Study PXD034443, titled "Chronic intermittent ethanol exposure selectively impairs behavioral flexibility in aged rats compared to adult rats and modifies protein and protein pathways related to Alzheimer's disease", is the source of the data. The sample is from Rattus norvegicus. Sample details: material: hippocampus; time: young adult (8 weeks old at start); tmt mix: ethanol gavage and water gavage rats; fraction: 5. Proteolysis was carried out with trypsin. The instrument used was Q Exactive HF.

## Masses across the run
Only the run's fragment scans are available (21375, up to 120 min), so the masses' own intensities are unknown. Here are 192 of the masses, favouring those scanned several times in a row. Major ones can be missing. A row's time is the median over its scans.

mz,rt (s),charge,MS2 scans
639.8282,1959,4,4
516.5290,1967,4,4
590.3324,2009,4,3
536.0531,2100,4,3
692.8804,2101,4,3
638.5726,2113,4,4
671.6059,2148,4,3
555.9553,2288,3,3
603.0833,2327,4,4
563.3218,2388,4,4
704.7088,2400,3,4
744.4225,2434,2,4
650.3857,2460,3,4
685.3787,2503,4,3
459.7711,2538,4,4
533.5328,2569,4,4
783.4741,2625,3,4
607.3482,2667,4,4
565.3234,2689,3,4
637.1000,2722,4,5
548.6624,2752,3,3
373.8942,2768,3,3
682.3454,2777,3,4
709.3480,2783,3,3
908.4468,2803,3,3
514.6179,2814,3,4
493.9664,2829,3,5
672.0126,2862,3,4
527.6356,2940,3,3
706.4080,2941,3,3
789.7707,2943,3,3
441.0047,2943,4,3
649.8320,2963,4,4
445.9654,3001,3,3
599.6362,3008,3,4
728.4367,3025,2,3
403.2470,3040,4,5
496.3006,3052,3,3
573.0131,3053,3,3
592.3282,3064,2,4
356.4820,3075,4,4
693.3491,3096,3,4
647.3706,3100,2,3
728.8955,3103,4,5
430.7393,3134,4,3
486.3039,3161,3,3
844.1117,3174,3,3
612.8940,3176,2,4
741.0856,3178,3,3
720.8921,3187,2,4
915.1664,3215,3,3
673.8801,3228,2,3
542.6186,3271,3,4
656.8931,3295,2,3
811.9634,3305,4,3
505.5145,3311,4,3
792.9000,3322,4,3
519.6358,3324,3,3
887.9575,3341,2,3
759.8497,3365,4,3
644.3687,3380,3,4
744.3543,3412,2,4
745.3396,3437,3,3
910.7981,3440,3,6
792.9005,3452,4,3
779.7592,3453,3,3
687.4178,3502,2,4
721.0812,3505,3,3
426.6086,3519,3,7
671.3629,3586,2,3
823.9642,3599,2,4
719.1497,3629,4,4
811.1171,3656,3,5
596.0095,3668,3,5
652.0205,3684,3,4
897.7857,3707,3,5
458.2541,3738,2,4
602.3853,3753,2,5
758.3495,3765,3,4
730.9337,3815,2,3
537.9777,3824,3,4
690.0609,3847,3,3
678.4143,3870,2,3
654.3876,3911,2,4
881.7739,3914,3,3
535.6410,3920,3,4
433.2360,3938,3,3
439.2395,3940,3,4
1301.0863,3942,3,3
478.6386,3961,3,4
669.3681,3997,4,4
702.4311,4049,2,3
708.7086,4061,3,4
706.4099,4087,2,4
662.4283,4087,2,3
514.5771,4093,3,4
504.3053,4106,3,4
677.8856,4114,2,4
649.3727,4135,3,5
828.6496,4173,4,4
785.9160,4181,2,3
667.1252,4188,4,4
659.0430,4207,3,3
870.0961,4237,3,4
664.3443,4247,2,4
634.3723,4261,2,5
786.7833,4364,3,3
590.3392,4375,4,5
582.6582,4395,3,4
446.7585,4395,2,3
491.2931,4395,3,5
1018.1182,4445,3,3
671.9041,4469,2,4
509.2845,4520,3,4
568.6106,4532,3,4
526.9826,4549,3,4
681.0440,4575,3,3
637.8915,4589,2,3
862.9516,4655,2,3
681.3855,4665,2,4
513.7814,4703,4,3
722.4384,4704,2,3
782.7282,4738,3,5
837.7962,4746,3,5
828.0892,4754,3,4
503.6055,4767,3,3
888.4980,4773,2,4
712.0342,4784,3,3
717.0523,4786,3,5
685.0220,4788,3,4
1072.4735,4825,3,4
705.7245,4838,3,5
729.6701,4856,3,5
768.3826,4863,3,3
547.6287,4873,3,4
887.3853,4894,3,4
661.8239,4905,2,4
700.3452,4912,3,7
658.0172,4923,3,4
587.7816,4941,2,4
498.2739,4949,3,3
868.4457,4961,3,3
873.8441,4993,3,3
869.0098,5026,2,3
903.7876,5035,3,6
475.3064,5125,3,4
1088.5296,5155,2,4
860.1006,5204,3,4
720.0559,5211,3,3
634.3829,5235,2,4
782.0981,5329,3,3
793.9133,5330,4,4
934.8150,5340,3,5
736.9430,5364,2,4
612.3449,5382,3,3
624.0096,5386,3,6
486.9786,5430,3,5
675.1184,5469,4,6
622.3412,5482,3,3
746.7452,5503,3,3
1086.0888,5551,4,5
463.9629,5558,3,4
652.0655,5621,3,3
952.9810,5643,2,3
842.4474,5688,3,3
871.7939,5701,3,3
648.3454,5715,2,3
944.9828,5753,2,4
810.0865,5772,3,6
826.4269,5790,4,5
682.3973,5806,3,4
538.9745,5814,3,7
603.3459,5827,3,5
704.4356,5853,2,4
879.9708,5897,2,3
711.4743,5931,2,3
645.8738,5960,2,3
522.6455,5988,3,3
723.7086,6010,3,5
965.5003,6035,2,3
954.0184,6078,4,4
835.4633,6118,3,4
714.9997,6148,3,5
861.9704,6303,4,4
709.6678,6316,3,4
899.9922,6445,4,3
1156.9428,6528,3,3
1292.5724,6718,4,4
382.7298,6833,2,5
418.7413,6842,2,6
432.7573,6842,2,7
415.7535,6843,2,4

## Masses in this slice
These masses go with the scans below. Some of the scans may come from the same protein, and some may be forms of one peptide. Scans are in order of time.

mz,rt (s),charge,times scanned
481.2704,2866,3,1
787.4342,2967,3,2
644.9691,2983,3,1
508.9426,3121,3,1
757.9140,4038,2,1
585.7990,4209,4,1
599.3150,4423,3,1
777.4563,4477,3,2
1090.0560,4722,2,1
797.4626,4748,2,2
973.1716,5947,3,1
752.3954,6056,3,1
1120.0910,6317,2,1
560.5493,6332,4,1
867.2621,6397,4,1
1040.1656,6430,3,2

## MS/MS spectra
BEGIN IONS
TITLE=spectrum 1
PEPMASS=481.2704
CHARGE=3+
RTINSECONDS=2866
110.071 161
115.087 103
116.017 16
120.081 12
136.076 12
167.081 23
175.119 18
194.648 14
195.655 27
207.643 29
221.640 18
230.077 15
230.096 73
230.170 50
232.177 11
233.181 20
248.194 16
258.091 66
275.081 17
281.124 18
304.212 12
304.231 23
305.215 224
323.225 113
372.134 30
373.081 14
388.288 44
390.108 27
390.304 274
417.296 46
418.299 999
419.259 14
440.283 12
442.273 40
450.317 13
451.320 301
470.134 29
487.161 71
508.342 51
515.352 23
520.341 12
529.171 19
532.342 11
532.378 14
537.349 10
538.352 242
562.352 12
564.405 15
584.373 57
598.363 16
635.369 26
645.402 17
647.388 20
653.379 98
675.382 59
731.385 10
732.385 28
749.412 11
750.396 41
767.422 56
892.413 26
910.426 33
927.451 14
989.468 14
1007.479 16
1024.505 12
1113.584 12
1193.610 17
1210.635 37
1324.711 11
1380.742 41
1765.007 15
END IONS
Peak labels: 418.299 (b1); 451.320 (y1); 390.304 (a1); 538.352 (y2); 305.215 (tag ion); 653.379 (y3); 230.096 (internal-PC(cam)-CO); 487.161 (internal-PC(cam)ND); 258.091 (internal-PC(cam)); 675.382 (b3); 767.422 (y4); 750.396 (y4-NH3); 910.426 (y5-NH3); 372.134 (internal-PC(cam)N); 390.108 (internal-C(cam)ND); 635.369 (y3-H2O); 515.352 (b2); 647.388 (a3); 275.081 (internal-C(cam)N); 1007.479 (y6-NH3); 230.077 (internal-ND); 927.451 (y5); 1024.505 (y6); 520.341 (y2-H2O); 749.412 (y4-H2O)
Top hit: (tmtpro)-IPC(cam)NDSK(tmtpro)
P(correct): 0.99
Protein: Eukaryotic translation initiation factor 3 subunit I (Eif3i, B0BNA7)

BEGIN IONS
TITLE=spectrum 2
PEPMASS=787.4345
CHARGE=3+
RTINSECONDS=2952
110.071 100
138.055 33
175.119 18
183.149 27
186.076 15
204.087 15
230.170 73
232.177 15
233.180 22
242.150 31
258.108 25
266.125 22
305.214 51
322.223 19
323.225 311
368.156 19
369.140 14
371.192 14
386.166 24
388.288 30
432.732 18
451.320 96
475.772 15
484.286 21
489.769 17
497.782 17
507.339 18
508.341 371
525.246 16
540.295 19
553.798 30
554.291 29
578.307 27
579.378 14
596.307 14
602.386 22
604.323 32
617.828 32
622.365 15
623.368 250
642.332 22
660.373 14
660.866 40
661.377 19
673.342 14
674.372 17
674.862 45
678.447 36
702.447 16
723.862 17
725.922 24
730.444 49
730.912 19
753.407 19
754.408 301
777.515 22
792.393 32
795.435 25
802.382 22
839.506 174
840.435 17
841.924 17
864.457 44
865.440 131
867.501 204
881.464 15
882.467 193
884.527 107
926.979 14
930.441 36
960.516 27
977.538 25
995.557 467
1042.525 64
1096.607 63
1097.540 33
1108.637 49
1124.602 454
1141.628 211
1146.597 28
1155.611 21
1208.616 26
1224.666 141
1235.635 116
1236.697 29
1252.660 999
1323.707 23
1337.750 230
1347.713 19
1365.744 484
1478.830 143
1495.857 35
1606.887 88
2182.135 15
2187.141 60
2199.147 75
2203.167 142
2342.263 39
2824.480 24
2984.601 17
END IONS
Peak labels: 1252.660 (b8); 1365.744 (b9); 995.557 (b6); 1124.602 (b7); 508.341 (y2); 1337.750 (a9); 867.501 (b5); 839.506 (a5); 1478.830 (b10); 1224.666 (a8); 1235.635 (b8-NH3); 110.071 (immonium H); 451.320 (y1); 1606.887 (b11); 1096.607 (a7); 305.214 (tag ion); 730.444 (b4); 674.862 (b9-NH3^2); 864.457 (y5-NH3); 617.828 (b8-H2O^2); 242.150 (internal-QI); 553.798 (b7-H2O^2); 554.291 (b7-NH3^2); 795.435 (b11-NH3^2); 258.108 (internal-QE); 386.166 (internal-QEQ); 602.386 (b3); 266.125 (internal-QH); 730.912 (b10-H2O^2); 368.156 (internal-QEQ-H2O); 432.732 (y5-NH3^2); 674.372 (b9-H2O^2); 489.769 (b6-NH3^2); 497.782 (y6^2); 702.447 (a4); 371.192 (internal-EQI)
Top hit: (tmtpro)-PLSQHQEQILQMNGK(tmtpro) at M+1
P(correct): 0.90

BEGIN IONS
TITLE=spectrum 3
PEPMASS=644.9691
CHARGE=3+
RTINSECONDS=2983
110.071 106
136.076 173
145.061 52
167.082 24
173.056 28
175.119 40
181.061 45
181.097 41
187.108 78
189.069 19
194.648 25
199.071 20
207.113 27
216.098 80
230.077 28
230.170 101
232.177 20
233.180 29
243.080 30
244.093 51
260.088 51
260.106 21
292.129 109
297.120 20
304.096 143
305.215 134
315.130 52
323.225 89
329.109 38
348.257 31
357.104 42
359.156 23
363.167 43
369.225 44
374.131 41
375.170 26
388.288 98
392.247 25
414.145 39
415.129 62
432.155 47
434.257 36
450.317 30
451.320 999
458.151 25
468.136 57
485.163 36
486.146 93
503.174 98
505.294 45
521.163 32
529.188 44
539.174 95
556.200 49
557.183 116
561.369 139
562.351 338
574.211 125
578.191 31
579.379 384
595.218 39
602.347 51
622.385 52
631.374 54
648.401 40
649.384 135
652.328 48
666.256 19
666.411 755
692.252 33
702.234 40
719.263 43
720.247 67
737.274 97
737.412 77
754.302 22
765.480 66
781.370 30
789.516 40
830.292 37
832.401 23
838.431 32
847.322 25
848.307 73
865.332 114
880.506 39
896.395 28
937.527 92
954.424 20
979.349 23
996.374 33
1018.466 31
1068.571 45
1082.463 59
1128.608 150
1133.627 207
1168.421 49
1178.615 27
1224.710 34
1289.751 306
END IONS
Peak labels: 451.320 (y1); 666.411 (y3); 579.379 (y2); 562.351 (y2-NH3); 136.076 (immonium Y); 304.096 (internal-MGD); 561.369 (y2-H2O); 649.384 (y3-NH3); 305.215 (tag ion); 574.211 (b6); 557.183 (b6-NH3); 865.332 (b8); 292.129 (internal-YQ); 503.174 (b5); 737.274 (b7); 486.146 (b5-NH3); 937.527 (y6); 216.098 (internal-SQ); 187.108 (internal-VS); 848.307 (b8-NH3); 720.247 (b7-NH3); 765.480 (y4); 145.061 (b2); 315.130 (internal-NEA); 260.088 (b3); 244.093 (internal-NE); 1168.421 (b11); 556.200 (b6-H2O); 432.155 (internal-QMGD); 1068.571 (y7); 363.167 (internal-AYQ); 719.263 (b7-H2O); 357.104 (b4-NH3); 374.131 (b4); 648.401 (y3-H2O); 880.506 (y5); 485.163 (b5-H2O); 996.374 (b9); 173.056 (internal-GD); 230.077 (internal-DN); 1178.615 (y8-H2O); 847.322 (b8-H2O); 979.349 (b9-NH3); 359.156 (internal-GDVS); 260.106 (internal-QM); 297.120 (internal-NEA-H2O); 189.069 (internal-MG)
Top hit: SGDNEAYQMGDVSQK(tmtpro)
P(correct): 0.99
Protein: Single-stranded DNA-binding protein, mitochondrial (Ssbp1, P28042)

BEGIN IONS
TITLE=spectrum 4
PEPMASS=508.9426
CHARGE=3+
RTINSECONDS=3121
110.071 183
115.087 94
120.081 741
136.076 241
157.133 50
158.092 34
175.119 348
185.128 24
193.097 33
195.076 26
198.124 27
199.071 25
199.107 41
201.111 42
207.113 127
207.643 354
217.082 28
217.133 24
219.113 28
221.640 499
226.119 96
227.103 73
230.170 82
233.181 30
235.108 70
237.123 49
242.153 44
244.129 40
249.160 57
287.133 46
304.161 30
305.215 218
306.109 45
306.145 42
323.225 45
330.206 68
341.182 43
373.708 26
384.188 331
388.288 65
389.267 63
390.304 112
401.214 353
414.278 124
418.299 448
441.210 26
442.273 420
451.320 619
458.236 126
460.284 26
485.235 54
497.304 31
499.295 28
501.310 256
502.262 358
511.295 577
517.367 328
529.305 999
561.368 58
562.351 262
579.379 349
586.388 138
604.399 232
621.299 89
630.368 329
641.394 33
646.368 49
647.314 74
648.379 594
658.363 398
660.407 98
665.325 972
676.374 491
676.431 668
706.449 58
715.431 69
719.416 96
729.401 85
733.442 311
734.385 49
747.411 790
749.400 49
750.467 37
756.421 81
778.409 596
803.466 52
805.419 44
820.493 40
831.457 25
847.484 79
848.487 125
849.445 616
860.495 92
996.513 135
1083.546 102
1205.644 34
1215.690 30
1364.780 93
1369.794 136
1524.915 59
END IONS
Peak labels: 529.305 (b2); 665.325 (y5); 747.411 (b4); 120.081 (immonium F); 849.445 (y7); 778.409 (y6); 648.379 (a3); 511.295 (b2-H2O); 221.640 (b1^2); 676.374 (b3); 442.273 (b1); 658.363 (b3-H2O); 502.262 (y4); 401.214 (y3); 175.119 (y1); 384.188 (y3-NH3); 501.310 (a2); 136.076 (immonium Y); 305.215 (tag ion); 110.071 (immonium H); 996.513 (y8); 207.113 (internal-SF-CO); 414.278 (a1); 1083.546 (y9); 719.416 (a4); 860.495 (b5); 729.401 (b4-H2O); 647.314 (y5-H2O); 227.103 (internal-PE); 235.108 (internal-SF); 485.235 (y4-NH3); 157.133 (internal-AL-CO); 287.133 (y2-NH3); 306.145 (internal-SFA); 201.111 (y3^2); 199.107 (internal-TP); 158.092 (y1-NH3); 304.161 (y2); 219.113 (internal-FA); 185.128 (internal-AL)
Top hit: (tmtpro)-HSFALYTPER
P(correct): 0.99
Protein: Tectonin beta-propeller repeat-containing protein 1 (Tecpr1, Q3ZBA0)
Likely co-fragmented peptide: (tmtpro)-IVSENPQK(tmtpro)/3 at m/z 508.31, with 451.320 (y1); 517.367 (b2); 579.379 (y2); 604.399 (b3); 676.431 (y3); 733.442 (b4); 847.484 (b5)

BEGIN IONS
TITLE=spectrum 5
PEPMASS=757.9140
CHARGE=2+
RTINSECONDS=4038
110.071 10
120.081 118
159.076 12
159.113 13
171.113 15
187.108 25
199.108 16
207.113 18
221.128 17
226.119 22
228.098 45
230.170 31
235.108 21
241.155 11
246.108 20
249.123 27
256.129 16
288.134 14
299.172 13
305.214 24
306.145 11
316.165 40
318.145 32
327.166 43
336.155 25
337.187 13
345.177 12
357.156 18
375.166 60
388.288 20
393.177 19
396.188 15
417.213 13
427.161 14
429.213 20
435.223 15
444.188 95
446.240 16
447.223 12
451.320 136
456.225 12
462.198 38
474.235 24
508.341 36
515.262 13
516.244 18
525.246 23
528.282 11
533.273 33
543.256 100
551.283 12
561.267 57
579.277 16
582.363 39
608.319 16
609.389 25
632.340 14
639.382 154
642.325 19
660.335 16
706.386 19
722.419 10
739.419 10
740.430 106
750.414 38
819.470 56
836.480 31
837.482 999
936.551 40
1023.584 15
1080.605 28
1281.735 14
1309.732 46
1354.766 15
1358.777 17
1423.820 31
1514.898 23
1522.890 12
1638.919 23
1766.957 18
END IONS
Peak labels: 837.482 (y5); 639.382 (y3); 451.320 (y1); 120.081 (immonium F); 740.430 (y4); 561.267 (b6-H2O); 819.470 (y5-H2O); 228.098 (internal-TGS-H2O); 936.551 (y6); 316.165 (b3-H2O); 582.363 (y2); 318.145 (internal-SFT-H2O); 1080.605 (y8); 249.123 (internal-FT); 187.108 (b2); 336.155 (internal-SFT); 305.214 (tag ion); 474.235 (b5-H2O); 235.108 (internal-SF); 246.108 (internal-TGS); 393.177 (internal-SFTG); 207.113 (internal-SF-CO); 221.128 (internal-FT-CO); 199.108 (internal-PT); 660.335 (b7-H2O); 579.277 (b6); 256.129 (internal-PTG); 435.223 (b4); 171.113 (internal-PT-CO); 1023.584 (y7); 288.134 (internal-FTG-H2O); 159.113 (a2); 417.213 (b4-H2O); 159.076 (internal-TG); 551.283 (a6); 345.177 (internal-TGSV); 306.145 (internal-FTG); 722.419 (y4-H2O)
Top hit: VSFTGSVPTGMK(tmtpro)
P(correct): 0.99
Protein: 4-trimethylaminobutyraldehyde dehydrogenase (Aldh9a1, Q9JLJ3)

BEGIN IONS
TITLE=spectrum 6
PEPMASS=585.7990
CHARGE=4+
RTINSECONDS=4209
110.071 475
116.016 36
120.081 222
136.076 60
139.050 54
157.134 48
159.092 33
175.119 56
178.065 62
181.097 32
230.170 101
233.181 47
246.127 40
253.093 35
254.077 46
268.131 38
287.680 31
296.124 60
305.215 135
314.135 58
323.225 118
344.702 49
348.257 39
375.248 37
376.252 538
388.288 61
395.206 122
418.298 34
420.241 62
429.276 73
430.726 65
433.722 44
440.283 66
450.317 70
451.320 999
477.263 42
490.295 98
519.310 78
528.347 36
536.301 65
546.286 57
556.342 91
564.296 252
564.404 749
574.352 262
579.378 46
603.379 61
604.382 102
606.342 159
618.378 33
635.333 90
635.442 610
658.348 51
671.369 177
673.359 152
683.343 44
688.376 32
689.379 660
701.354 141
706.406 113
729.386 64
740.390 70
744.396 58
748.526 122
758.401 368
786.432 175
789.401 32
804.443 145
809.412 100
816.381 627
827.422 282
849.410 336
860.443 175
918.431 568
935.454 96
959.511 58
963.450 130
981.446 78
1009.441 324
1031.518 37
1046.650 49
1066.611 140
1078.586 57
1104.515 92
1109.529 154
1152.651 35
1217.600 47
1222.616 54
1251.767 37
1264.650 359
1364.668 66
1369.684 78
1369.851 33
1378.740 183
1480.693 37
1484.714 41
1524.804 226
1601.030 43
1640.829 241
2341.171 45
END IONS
Peak labels: no assignments
Top hit: no reliable match
Several fragments fit a peptide of similar m/z: (tmtpro)-APTDC(cam)C(cam)LALK(tmtpro)/3 at m/z 586.32, with 451.320 (y1); 564.404 (y2); 574.352 (b3); 635.442 (y3); 689.379 (b4); 748.526 (y4); 849.410 (b5); 1009.441 (b6)

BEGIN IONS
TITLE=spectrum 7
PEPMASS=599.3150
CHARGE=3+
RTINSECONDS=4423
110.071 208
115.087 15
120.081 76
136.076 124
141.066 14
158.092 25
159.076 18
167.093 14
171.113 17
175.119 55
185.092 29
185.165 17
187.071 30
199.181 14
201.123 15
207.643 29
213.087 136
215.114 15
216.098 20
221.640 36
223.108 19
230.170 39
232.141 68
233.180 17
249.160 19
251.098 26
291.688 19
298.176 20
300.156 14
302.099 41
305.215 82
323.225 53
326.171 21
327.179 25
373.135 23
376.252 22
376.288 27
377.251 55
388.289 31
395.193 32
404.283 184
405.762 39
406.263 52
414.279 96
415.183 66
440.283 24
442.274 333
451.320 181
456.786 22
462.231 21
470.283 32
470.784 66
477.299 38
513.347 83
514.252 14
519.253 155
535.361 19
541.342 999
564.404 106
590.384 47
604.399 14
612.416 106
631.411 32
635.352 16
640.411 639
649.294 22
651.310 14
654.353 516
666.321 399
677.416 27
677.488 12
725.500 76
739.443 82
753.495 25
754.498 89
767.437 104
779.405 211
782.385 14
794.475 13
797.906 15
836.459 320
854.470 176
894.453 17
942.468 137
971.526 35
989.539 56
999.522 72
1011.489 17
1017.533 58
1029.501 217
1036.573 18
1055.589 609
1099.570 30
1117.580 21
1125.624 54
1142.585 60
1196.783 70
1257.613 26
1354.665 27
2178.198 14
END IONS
Peak labels: 654.353 (b3); 666.321 (y6); 442.274 (b1); 836.459 (b5-H2O); 1029.501 (y9); 779.405 (y7); 110.071 (immonium H); 854.470 (b5); 519.253 (y5); 942.468 (y8); 213.087 (internal-PD); 136.076 (immonium Y); 767.437 (b4); 414.279 (a1); 305.215 (tag ion); 739.443 (a4); 120.081 (immonium F); 999.522 (b6-H2O); 232.141 (y2); 1142.585 (y10); 1017.533 (b6); 989.539 (a6); 175.119 (y1); 221.640 (b1^2); 187.071 (internal-EG); 185.092 (internal-PD-CO); 1354.665 (y12); 1257.613 (y11); 158.092 (y1-NH3); 649.294 (y6-NH3); 326.171 (internal-PDI); 462.231 (y4); 223.108 (y4-NH3^2); 159.076 (internal-GT); 1011.489 (y9-H2O); 201.123 (internal-IS); 215.114 (y2-NH3); 141.066 (internal-GT-H2O)
Top hit: (tmtpro)-HPDISYIFGTEGR
P(correct): 0.99
Protein: Nuclear pore complex protein Nup107 (Nup107, P52590)

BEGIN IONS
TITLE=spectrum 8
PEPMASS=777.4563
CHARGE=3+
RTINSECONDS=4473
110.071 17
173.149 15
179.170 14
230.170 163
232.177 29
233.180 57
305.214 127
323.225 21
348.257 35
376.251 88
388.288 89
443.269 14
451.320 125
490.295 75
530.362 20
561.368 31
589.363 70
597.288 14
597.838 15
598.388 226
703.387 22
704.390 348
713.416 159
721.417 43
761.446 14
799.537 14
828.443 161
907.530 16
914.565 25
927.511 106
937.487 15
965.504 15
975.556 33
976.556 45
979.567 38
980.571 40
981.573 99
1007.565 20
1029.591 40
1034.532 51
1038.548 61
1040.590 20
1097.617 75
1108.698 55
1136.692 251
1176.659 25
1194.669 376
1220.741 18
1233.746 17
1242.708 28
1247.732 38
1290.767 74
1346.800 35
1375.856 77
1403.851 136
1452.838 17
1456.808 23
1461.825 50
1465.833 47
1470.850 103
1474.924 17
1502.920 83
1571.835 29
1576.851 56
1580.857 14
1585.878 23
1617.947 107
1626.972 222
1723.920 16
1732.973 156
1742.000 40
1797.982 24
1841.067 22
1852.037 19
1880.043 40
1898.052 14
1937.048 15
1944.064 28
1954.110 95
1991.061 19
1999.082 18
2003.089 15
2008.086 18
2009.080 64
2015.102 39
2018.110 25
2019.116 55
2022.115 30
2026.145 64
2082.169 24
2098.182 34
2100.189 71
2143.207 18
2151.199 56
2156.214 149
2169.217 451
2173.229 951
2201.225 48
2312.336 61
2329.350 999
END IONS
Peak labels: 1194.669 (y8); 704.390 (b4); 1136.692 (b5); 598.388 (y2); 1626.972 (y9); 828.443 (y4); 713.416 (y3); 1732.973 (b11); 1403.851 (b8); 305.214 (tag ion); 451.320 (y1); 1617.947 (b10); 927.511 (y5); 376.251 (b1); 1502.920 (b9); 1375.856 (a8); 1097.617 (y7); 490.295 (b2); 1290.767 (b7); 589.363 (b3); 1108.698 (a5); 1742.000 (y10); 1880.043 (b12); 348.257 (a1); 561.368 (a3); 1176.659 (y8-H2O); 1841.067 (y11); 1040.590 (y6); 1852.037 (a12); 1474.924 (a9); 1233.746 (b6); 597.838 (y8^2); 761.446 (internal-NVDK(tmtpro)); 597.288 (internal-PGLVDD)
Top hit: (tmtpro)-ANVDK(tmtpro)PGLVDDFK(tmtpro)
P(correct): 0.99
Protein: ATP synthase peripheral stalk subunit d, mitochondrial (Atp5pd, P31399)

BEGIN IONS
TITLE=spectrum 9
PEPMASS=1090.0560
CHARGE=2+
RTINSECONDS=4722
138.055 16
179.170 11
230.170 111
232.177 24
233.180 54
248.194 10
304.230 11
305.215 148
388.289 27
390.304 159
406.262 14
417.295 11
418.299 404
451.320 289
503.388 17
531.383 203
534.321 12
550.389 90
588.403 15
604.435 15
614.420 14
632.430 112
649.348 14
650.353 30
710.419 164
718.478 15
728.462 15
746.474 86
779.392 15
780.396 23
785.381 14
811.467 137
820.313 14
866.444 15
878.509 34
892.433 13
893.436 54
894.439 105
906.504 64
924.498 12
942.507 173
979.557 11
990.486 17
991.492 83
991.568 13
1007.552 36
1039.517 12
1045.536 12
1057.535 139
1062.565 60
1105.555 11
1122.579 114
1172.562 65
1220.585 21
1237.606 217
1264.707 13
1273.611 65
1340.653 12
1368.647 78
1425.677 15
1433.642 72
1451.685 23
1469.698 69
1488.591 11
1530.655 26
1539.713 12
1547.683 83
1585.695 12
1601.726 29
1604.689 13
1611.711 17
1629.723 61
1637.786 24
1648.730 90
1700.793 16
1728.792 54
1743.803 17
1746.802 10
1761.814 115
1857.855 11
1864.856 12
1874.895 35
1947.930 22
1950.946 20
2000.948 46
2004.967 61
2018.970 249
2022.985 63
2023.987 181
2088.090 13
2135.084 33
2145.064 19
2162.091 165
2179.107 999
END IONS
Peak labels: 2179.107 (precursor); 418.299 (b1); 451.320 (y1); 1237.606 (b8); 531.383 (b2); 942.507 (y5); 710.419 (y3); 390.304 (a1); 305.215 (tag ion); 1057.535 (y6); 811.467 (y4); 1761.814 (y12); 1122.579 (b7); 632.430 (b3); 1648.730 (y11); 550.389 (y2); 746.474 (b4); 1547.683 (y10); 1368.647 (b9); 1433.642 (y9); 1469.698 (b10); 1273.611 (y8); 1172.562 (y7); 906.504 (b5); 1629.723 (b11); 1728.792 (b12); 1007.552 (b6); 878.509 (a5); 1601.726 (a11); 1530.655 (y10-NH3); 1451.685 (b10-H2O); 1220.585 (b8-NH3); 1611.711 (b11-H2O); 503.388 (a2); 1743.803 (y12-H2O); 1700.793 (a12); 728.462 (b4-H2O); 718.478 (a4); 604.435 (a3); 614.420 (b3-H2O); 1340.653 (a9); 1039.517 (y6-H2O); 924.498 (y5-H2O); 979.557 (a6); 1105.555 (b7-NH3)
Top hit: (tmtpro)-ILTNC(cam)TDDMTC(cam)VK(tmtpro)
P(correct): 0.99
Protein: 4-trimethylaminobutyraldehyde dehydrogenase (Aldh9a1, Q9JLJ3)

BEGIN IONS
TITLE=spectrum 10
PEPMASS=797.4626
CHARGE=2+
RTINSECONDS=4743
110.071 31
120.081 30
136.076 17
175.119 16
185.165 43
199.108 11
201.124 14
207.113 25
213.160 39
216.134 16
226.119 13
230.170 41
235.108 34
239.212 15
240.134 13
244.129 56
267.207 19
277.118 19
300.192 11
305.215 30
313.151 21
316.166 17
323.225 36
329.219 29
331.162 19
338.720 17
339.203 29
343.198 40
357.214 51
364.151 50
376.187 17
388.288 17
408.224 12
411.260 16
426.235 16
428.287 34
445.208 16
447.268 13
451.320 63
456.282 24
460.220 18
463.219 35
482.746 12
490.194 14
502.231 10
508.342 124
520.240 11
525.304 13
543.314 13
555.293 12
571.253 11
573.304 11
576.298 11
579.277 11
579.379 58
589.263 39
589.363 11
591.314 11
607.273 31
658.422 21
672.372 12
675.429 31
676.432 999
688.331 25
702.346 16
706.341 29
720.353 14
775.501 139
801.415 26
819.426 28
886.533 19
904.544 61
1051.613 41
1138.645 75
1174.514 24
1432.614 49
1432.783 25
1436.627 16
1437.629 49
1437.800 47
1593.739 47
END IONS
Peak labels: 676.432 (y4); 775.501 (y5); 508.342 (y2); 1138.645 (y8); 451.320 (y1); 904.544 (y6); 579.379 (y3); 244.129 (internal-SGV); 357.214 (b4); 364.151 (internal-SFE); 185.165 (a2); 1051.613 (y7); 213.160 (b2); 463.219 (internal-VSFE); 428.287 (a5); 235.108 (internal-SF); 120.081 (immonium F); 305.215 (tag ion); 329.219 (a4); 339.203 (b4-H2O); 819.426 (b8); 801.415 (b8-H2O); 207.113 (internal-SF-CO); 456.282 (b5); 658.422 (y4-H2O); 277.118 (internal-FE); 886.533 (y6-H2O); 331.162 (internal-SGVS); 376.187 (internal-FEV); 201.124 (internal-LS); 525.304 (b6-H2O); 226.119 (internal-PAG); 543.314 (b6); 672.372 (b7-H2O); 300.192 (b3)
Top hit: VLSGVSFEVPAGK(tmtpro)
P(correct): 0.99
Protein: Iron-sulfur clusters transporter ABCB7, mitochondrial (Abcb7, Q704E8)

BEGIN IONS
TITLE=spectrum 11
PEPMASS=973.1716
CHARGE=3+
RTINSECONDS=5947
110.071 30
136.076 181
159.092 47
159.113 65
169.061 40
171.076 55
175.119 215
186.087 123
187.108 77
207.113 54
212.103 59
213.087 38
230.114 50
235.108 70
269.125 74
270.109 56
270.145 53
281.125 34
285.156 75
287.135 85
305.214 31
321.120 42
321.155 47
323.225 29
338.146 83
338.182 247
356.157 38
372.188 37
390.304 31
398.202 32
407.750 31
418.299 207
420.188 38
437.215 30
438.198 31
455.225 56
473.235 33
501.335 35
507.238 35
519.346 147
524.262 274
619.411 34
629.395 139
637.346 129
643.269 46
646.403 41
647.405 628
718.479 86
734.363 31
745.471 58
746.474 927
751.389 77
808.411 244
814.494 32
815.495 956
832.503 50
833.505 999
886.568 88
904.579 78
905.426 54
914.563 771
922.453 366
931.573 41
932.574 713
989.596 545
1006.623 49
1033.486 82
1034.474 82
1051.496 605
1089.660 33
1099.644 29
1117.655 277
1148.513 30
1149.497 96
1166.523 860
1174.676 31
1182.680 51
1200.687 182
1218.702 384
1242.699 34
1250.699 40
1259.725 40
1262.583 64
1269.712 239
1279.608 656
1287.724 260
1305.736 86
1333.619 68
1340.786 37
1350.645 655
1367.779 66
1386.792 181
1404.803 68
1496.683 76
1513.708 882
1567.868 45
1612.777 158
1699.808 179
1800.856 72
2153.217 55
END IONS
Peak labels: 833.505 (b5); 815.495 (b5-H2O); 746.474 (b4); 1513.708 (y12); 1166.523 (y9); 914.563 (b6-H2O); 932.574 (b6); 1279.608 (y10); 1350.645 (y11); 647.405 (b3); 1051.496 (y8); 989.596 (b7); 1218.702 (b9); 922.453 (y7); 1117.655 (b8); 524.262 (y3); 1287.724 (b10-H2O); 338.182 (y2); 808.411 (y6); 175.119 (y1); 418.299 (b1); 1200.687 (b9-H2O); 1386.792 (b11-H2O); 136.076 (immonium Y); 1699.808 (y14); 1612.777 (y13); 519.346 (b2); 629.395 (b3-H2O); 637.346 (y4); 186.087 (internal-GQ); 1149.497 (y9-NH3); 718.479 (a4); 1305.736 (b10); 287.135 (internal-GQT); 1033.486 (y8-H2O); 1034.474 (y8-NH3); 904.579 (a6); 187.108 (internal-VS); 751.389 (y5); 1496.683 (y12-NH3); 285.156 (internal-VGQ); 269.125 (internal-GQT-H2O); 1800.856 (y15); 235.108 (internal-YA); 1404.803 (b11); 1333.619 (y11-NH3); 159.113 (internal-VS-CO); 1262.583 (y10-NH3); 212.103 (internal-TQ-H2O); 207.113 (internal-YA-CO); 905.426 (y7-NH3); 230.114 (internal-TQ); 321.155 (y2-NH3); 159.092 (immonium W); 1567.868 (b12); 372.188 (internal-SVGQ); 501.335 (b2-H2O); 507.238 (y3-NH3); 619.411 (a3); 1089.660 (a8); 734.363 (y5-NH3); 305.214 (tag ion); 390.304 (a1); 1148.513 (y9-H2O); 1099.644 (b8-H2O)
Top hit: (tmtpro)-LTQVSVGQTSVYALDENGNLWYR
P(correct): 0.99
Protein: Tectonin beta-propeller repeat-containing protein 1 (Tecpr1, Q3ZBA0)

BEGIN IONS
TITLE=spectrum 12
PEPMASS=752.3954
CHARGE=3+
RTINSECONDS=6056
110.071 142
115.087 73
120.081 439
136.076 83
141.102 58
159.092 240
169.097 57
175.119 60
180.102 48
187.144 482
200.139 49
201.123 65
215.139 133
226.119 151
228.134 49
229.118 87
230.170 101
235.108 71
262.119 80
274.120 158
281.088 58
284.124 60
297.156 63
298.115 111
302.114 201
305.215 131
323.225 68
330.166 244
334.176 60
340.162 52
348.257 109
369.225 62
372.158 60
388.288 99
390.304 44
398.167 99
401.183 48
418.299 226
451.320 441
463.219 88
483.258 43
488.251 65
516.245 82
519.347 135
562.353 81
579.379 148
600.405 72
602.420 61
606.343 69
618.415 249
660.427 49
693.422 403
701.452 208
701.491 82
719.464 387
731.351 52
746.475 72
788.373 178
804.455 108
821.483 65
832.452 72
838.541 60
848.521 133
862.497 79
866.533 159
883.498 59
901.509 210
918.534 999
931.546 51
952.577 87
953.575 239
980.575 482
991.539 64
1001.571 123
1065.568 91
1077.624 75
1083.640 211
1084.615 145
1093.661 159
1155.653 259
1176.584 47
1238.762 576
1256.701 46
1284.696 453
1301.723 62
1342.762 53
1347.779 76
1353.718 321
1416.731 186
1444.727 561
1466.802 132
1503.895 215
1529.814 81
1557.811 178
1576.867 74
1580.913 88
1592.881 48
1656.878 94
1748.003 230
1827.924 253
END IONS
Peak labels: 918.534 (y5); 187.144 (a2); 451.320 (y1); 120.081 (immonium F); 693.422 (y3); 330.166 (b3); 159.092 (immonium W); 901.509 (y5-NH3); 579.379 (y2); 215.139 (b2); 305.215 (tag ion); 1001.571 (y6-CH4SO); 804.455 (y4-NH3); 1065.568 (y6); 463.219 (internal-SFVE); 516.245 (b4); 562.353 (y2-NH3); 1576.867 (y11-CH4SO); 488.251 (a4); 821.483 (y4); 334.176 (internal-VSF); 1342.762 (y9-CH4SO); 340.162 (internal-PQN); 401.183 (internal-DWV)
Top hit: TIDWVSFVEIM(ox)PQNQK(tmtpro)
P(correct): 0.98
Protein: ATP synthase peripheral stalk subunit d, mitochondrial (Atp5pd, P31399)

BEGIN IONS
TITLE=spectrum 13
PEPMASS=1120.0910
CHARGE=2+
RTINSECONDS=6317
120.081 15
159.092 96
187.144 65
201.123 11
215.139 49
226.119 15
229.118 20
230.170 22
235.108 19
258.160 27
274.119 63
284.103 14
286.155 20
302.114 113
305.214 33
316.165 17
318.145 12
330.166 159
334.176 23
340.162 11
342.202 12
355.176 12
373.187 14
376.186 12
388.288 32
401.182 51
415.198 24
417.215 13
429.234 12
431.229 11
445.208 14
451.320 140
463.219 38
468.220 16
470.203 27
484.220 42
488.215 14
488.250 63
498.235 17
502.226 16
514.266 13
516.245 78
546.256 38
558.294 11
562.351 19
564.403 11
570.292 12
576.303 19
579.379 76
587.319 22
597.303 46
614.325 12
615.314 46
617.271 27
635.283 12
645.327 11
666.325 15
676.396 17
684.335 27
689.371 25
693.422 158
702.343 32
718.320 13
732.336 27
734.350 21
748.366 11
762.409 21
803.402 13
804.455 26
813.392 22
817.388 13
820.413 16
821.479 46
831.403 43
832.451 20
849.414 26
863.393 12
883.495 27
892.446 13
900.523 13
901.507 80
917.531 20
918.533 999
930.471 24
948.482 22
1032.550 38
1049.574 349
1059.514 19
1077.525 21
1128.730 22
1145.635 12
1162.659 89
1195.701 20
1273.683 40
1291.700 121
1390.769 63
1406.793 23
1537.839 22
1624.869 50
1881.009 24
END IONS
Compared with scan 12, this peptide measures about 16.00 Da lighter. Shared peaks include scan 12's b2, b3, b4, y1, y2, y3, y4 and y5. Shifted by that mass: that scan's y6 to 1049.574.
Peak labels: 918.533 (y5); 1049.574 (y6); 330.166 (b3); 693.422 (y3); 451.320 (y1); 1291.700 (y8); 302.114 (internal-DW); 159.092 (immonium W); 1162.659 (y7); 901.507 (y5-NH3); 516.245 (b4); 579.379 (y2); 187.144 (a2); 1390.769 (y9); 488.250 (a4); 274.119 (internal-DW-CO); 401.182 (internal-DWV); 1624.869 (y11); 215.139 (b2); 821.479 (y4); 615.314 (b5); 597.303 (b5-H2O); 831.403 (b7-H2O); 1273.683 (y8-H2O); 1032.550 (y6-NH3); 463.219 (internal-SFVE); 305.214 (tag ion); 702.343 (b6); 258.160 (internal-WV-CO); 684.335 (b6-H2O); 804.455 (y4-NH3); 849.414 (b7); 415.198 (internal-IDW); 930.471 (b8-H2O); 334.176 (internal-VSF); 587.319 (a5); 1537.839 (y10); 948.482 (b8); 1077.525 (b9); 286.155 (internal-WV); 229.118 (internal-ID); 1059.514 (b9-H2O); 235.108 (internal-SF); 562.351 (y2-NH3); 498.235 (b4-H2O); 316.165 (internal-VSF-H2O); 676.396 (y3-NH3); 468.220 (internal-PQNQ); 120.081 (immonium F); 226.119 (internal-PQ); 488.215 (internal-DWVS); 373.187 (internal-WVS); 514.266 (internal-IDWV); 355.176 (internal-WVS-H2O); 376.186 (internal-FVE); 1145.635 (y7-NH3); 342.202 (internal-VEI); 201.123 (internal-ID-CO); 340.162 (internal-PQN)
Top hit: TIDWVSFVEIMPQNQK(tmtpro)
P(correct): 0.99
Protein: ATP synthase peripheral stalk subunit d, mitochondrial (Atp5pd, P31399)

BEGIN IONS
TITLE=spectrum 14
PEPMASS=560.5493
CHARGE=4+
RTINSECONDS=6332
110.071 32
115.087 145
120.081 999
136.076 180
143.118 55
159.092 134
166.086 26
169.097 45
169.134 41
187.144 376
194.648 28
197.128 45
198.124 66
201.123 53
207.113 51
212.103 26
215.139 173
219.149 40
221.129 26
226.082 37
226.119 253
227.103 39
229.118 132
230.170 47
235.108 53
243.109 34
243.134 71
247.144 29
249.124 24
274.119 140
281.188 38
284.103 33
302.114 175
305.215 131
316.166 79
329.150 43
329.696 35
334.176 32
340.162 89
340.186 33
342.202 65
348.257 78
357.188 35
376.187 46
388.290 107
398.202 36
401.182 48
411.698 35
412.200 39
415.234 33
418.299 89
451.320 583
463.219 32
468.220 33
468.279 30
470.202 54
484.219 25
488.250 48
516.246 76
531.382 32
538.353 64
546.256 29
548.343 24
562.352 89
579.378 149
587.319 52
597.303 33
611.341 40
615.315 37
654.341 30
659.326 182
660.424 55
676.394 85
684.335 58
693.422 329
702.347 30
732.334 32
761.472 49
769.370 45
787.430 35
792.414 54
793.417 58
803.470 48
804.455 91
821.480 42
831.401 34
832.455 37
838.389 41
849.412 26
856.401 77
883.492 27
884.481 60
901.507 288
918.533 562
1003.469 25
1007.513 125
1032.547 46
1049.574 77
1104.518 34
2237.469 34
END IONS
The same neutral mass as scan 13, in a different charge state and at about the same time. Recurring here: scan 13's b6, b7, y1, y2, y3, y4, y5 and y6.
Peak labels: 120.081 (immonium F); 451.320 (y1); 918.533 (y5); 187.144 (a2); 693.422 (y3); 901.507 (y5-NH3); 226.119 (internal-PQ); 302.114 (internal-DW); 215.139 (b2); 579.378 (y2); 274.119 (internal-DW-CO); 159.092 (immonium W); 229.118 (internal-ID); 305.215 (tag ion); 804.455 (y4-NH3); 340.162 (internal-PQN); 562.352 (y2-NH3); 676.394 (y3-NH3); 316.166 (internal-VSF-H2O); 1049.574 (y6); 516.246 (b4); 243.134 (internal-EI); 198.124 (internal-PQ-CO); 342.202 (internal-VEI); 684.335 (b6-H2O); 235.108 (internal-SF); 201.123 (internal-ID-CO); 587.319 (a5); 207.113 (internal-SF-CO); 803.470 (y4-H2O); 401.182 (internal-DWV); 488.250 (a4); 1032.547 (y6-NH3); 376.187 (internal-FVE); 197.128 (b2-H2O); 821.480 (y4); 219.149 (internal-FV-CO); 615.315 (b5); 831.401 (b7-H2O); 243.109 (internal-QN); 597.303 (b5-H2O); 468.220 (internal-PQNQ); 334.176 (internal-VSF); 463.219 (internal-SFVE); 702.347 (b6); 247.144 (internal-FV); 849.412 (b7)
Top hit: TIDWVSFVEIMPQNQK(tmtpro)
P(correct): 0.99
Protein: ATP synthase peripheral stalk subunit d, mitochondrial (Atp5pd, P31399)

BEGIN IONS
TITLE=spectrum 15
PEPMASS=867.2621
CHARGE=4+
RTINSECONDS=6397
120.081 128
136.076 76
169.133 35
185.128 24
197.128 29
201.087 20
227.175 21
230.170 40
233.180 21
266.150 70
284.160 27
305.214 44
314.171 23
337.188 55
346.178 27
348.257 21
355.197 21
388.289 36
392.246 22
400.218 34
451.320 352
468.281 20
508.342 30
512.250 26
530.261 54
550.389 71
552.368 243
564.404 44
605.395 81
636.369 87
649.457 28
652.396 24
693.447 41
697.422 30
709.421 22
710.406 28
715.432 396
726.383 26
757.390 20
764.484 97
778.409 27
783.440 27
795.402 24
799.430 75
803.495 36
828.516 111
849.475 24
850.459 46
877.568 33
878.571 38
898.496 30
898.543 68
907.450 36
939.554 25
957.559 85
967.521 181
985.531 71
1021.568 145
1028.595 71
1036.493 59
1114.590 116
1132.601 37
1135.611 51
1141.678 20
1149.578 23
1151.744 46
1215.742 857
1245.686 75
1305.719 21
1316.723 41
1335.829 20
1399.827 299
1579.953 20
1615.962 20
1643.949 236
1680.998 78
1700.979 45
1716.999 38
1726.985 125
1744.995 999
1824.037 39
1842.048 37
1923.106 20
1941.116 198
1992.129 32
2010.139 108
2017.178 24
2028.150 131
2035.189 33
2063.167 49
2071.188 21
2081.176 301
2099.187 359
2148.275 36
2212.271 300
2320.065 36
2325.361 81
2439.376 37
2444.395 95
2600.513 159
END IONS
Peak labels: 1744.995 (b10); 1215.742 (b5); 715.432 (y3); 2099.187 (b14); 451.320 (y1); 2081.176 (b14-H2O); 2212.271 (b15); 1399.827 (b7); 552.368 (y2); 1643.949 (b9); 1941.116 (b12); 2028.150 (b13); 120.081 (immonium F); 1726.985 (b10-H2O); 828.516 (y4); 2010.139 (b13-H2O); 636.369 (b3); 957.559 (y5); 2325.361 (b16); 1680.998 (b10-CH4SO); 136.076 (immonium Y); 1028.595 (y6); 266.150 (internal-PVS-H2O); 530.261 (internal-PSPFT); 1151.744 (b5-CH4SO); 305.214 (tag ion); 1824.037 (b11-H2O); 1716.999 (a10); 1842.048 (b11); 2148.275 (b15-CH4SO); 169.133 (internal-PV-CO); 2035.189 (b14-CH4SO); 697.422 (y3-H2O); 197.128 (internal-PV); 346.178 (internal-PFT); 783.440 (b4); 284.160 (internal-PVS); 939.554 (y5-H2O); 185.128 (internal-AL); 314.171 (internal-LAE); 2071.188 (a14); 348.257 (a1); 227.175 (internal-LL); 355.197 (internal-PVSA); 1141.678 (y7); 1579.953 (b9-CH4SO); 1923.106 (b12-H2O); 1335.829 (b7-CH4SO); 201.087 (internal-AE); 1615.962 (a9); 468.281 (internal-PVSAL)
Top hit: (tmtpro)-AM(ox)IFK(tmtpro)PSPFTPVSALLLAEIYTK(tmtpro)
P(correct): 0.99
Protein: 4-trimethylaminobutyraldehyde dehydrogenase (Aldh9a1, Q9JLJ3)

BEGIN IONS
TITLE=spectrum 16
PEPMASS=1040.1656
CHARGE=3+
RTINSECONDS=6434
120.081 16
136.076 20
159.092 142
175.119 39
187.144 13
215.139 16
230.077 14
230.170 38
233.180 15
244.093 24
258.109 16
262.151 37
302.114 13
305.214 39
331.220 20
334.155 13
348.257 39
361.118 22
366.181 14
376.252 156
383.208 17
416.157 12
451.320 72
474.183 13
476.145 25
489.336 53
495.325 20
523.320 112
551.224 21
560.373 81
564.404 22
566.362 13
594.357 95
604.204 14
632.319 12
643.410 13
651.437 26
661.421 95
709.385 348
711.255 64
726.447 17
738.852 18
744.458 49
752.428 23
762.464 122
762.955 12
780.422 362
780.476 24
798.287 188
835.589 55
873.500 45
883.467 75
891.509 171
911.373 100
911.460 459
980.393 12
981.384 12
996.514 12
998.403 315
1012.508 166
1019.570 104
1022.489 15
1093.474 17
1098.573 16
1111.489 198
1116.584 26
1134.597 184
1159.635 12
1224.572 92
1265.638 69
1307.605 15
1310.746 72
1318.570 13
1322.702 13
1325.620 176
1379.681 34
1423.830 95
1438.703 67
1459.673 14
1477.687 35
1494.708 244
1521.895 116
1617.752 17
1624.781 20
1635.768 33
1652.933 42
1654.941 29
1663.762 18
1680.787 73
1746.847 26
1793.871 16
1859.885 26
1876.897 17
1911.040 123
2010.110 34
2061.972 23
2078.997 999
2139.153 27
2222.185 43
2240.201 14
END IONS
Peak labels: 998.403 (y8); 1494.708 (b11); 1111.489 (y9); 798.287 (y6); 1134.597 (b8); 1325.620 (y11); 891.509 (b6); 159.092 (immonium W); 762.464 (b5); 1019.570 (b7); 911.373 (y7); 661.421 (b4); 1224.572 (y10); 560.373 (b3); 1680.787 (b12); 1265.638 (b9); 1438.703 (y12); 711.255 (y5); 489.336 (b2); 744.458 (b5-H2O); 873.500 (b6-H2O); 305.214 (tag ion); 175.119 (y1); 262.151 (y2); 1477.687 (b11-NH3); 1379.681 (b10); 1116.584 (b8-H2O); 476.145 (internal-DMND); 244.093 (internal-QD); 361.118 (internal-DMN); 551.224 (y4); 1624.781 (y13); 1663.762 (b12-NH3); 1093.474 (y9-H2O); 1876.897 (b14-H2O); 215.139 (internal-LT); 1793.871 (b13); 258.109 (internal-EQ); 1307.605 (y11-H2O); 230.077 (internal-ND); 302.114 (internal-DW); 474.183 (internal-TEQD); 643.410 (b4-H2O); 187.144 (internal-LT-CO); 980.393 (y8-H2O); 981.384 (y8-NH3); 416.157 (internal-NDW)
Top hit: (tmtpro)-LAATTEQDMNDWLTLLSLSC(cam)C(cam)ESR
P(correct): 0.95
Protein: Tectonin beta-propeller repeat-containing protein 1 (Tecpr1, Q3ZBA0)

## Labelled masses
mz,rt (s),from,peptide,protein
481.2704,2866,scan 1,(tmtpro)-IPC(cam)NDSK(tmtpro),Eif3i
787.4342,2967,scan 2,(tmtpro)-PLSQHQEQILQMNGK(tmtpro) at M+1,-
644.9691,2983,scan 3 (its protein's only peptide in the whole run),SGDNEAYQMGDVSQK(tmtpro),Ssbp1 (rests on one peptide)
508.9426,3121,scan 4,(tmtpro)-HSFALYTPER,Tecpr1
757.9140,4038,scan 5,VSFTGSVPTGMK(tmtpro),Aldh9a1
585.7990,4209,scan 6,no label,-
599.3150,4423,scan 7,(tmtpro)-HPDISYIFGTEGR,Nup107
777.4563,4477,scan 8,(tmtpro)-ANVDK(tmtpro)PGLVDDFK(tmtpro),Atp5pd
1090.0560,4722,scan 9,(tmtpro)-ILTNC(cam)TDDMTC(cam)VK(tmtpro),Aldh9a1
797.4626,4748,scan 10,VLSGVSFEVPAGK(tmtpro),Abcb7
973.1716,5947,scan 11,(tmtpro)-LTQVSVGQTSVYALDENGNLWYR,Tecpr1
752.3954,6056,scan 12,TIDWVSFVEIM(ox)PQNQK(tmtpro),Atp5pd
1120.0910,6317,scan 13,TIDWVSFVEIMPQNQK(tmtpro),Atp5pd
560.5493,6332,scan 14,TIDWVSFVEIMPQNQK(tmtpro),Atp5pd
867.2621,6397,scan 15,(tmtpro)-AM(ox)IFK(tmtpro)PSPFTPVSALLLAEIYTK(tmtpro),Aldh9a1
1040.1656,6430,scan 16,(tmtpro)-LAATTEQDMNDWLTLLSLSC(cam)C(cam)ESR,Tecpr1

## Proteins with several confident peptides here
- Scans 4, 11 and 16: 3 peptides of Tectonin beta-propeller repeat-containing protein 1 (Tecpr1, Q3ZBA0). These scans cover residues 684-693, 702-725 and 1041-1063 of its 1166 residues.
- Scans 5, 9 and 15: 3 peptides of 4-trimethylaminobutyraldehyde dehydrogenase (Aldh9a1, Q9JLJ3). These scans cover residues 176-198, 228-239 and 377-389 of its 494 residues.
- Scans 8, 12, 13 and 14: 2 peptides of ATP synthase peripheral stalk subunit d, mitochondrial (Atp5pd, P31399). These scans cover residues 10-25 and 59-71 of its 161 residues.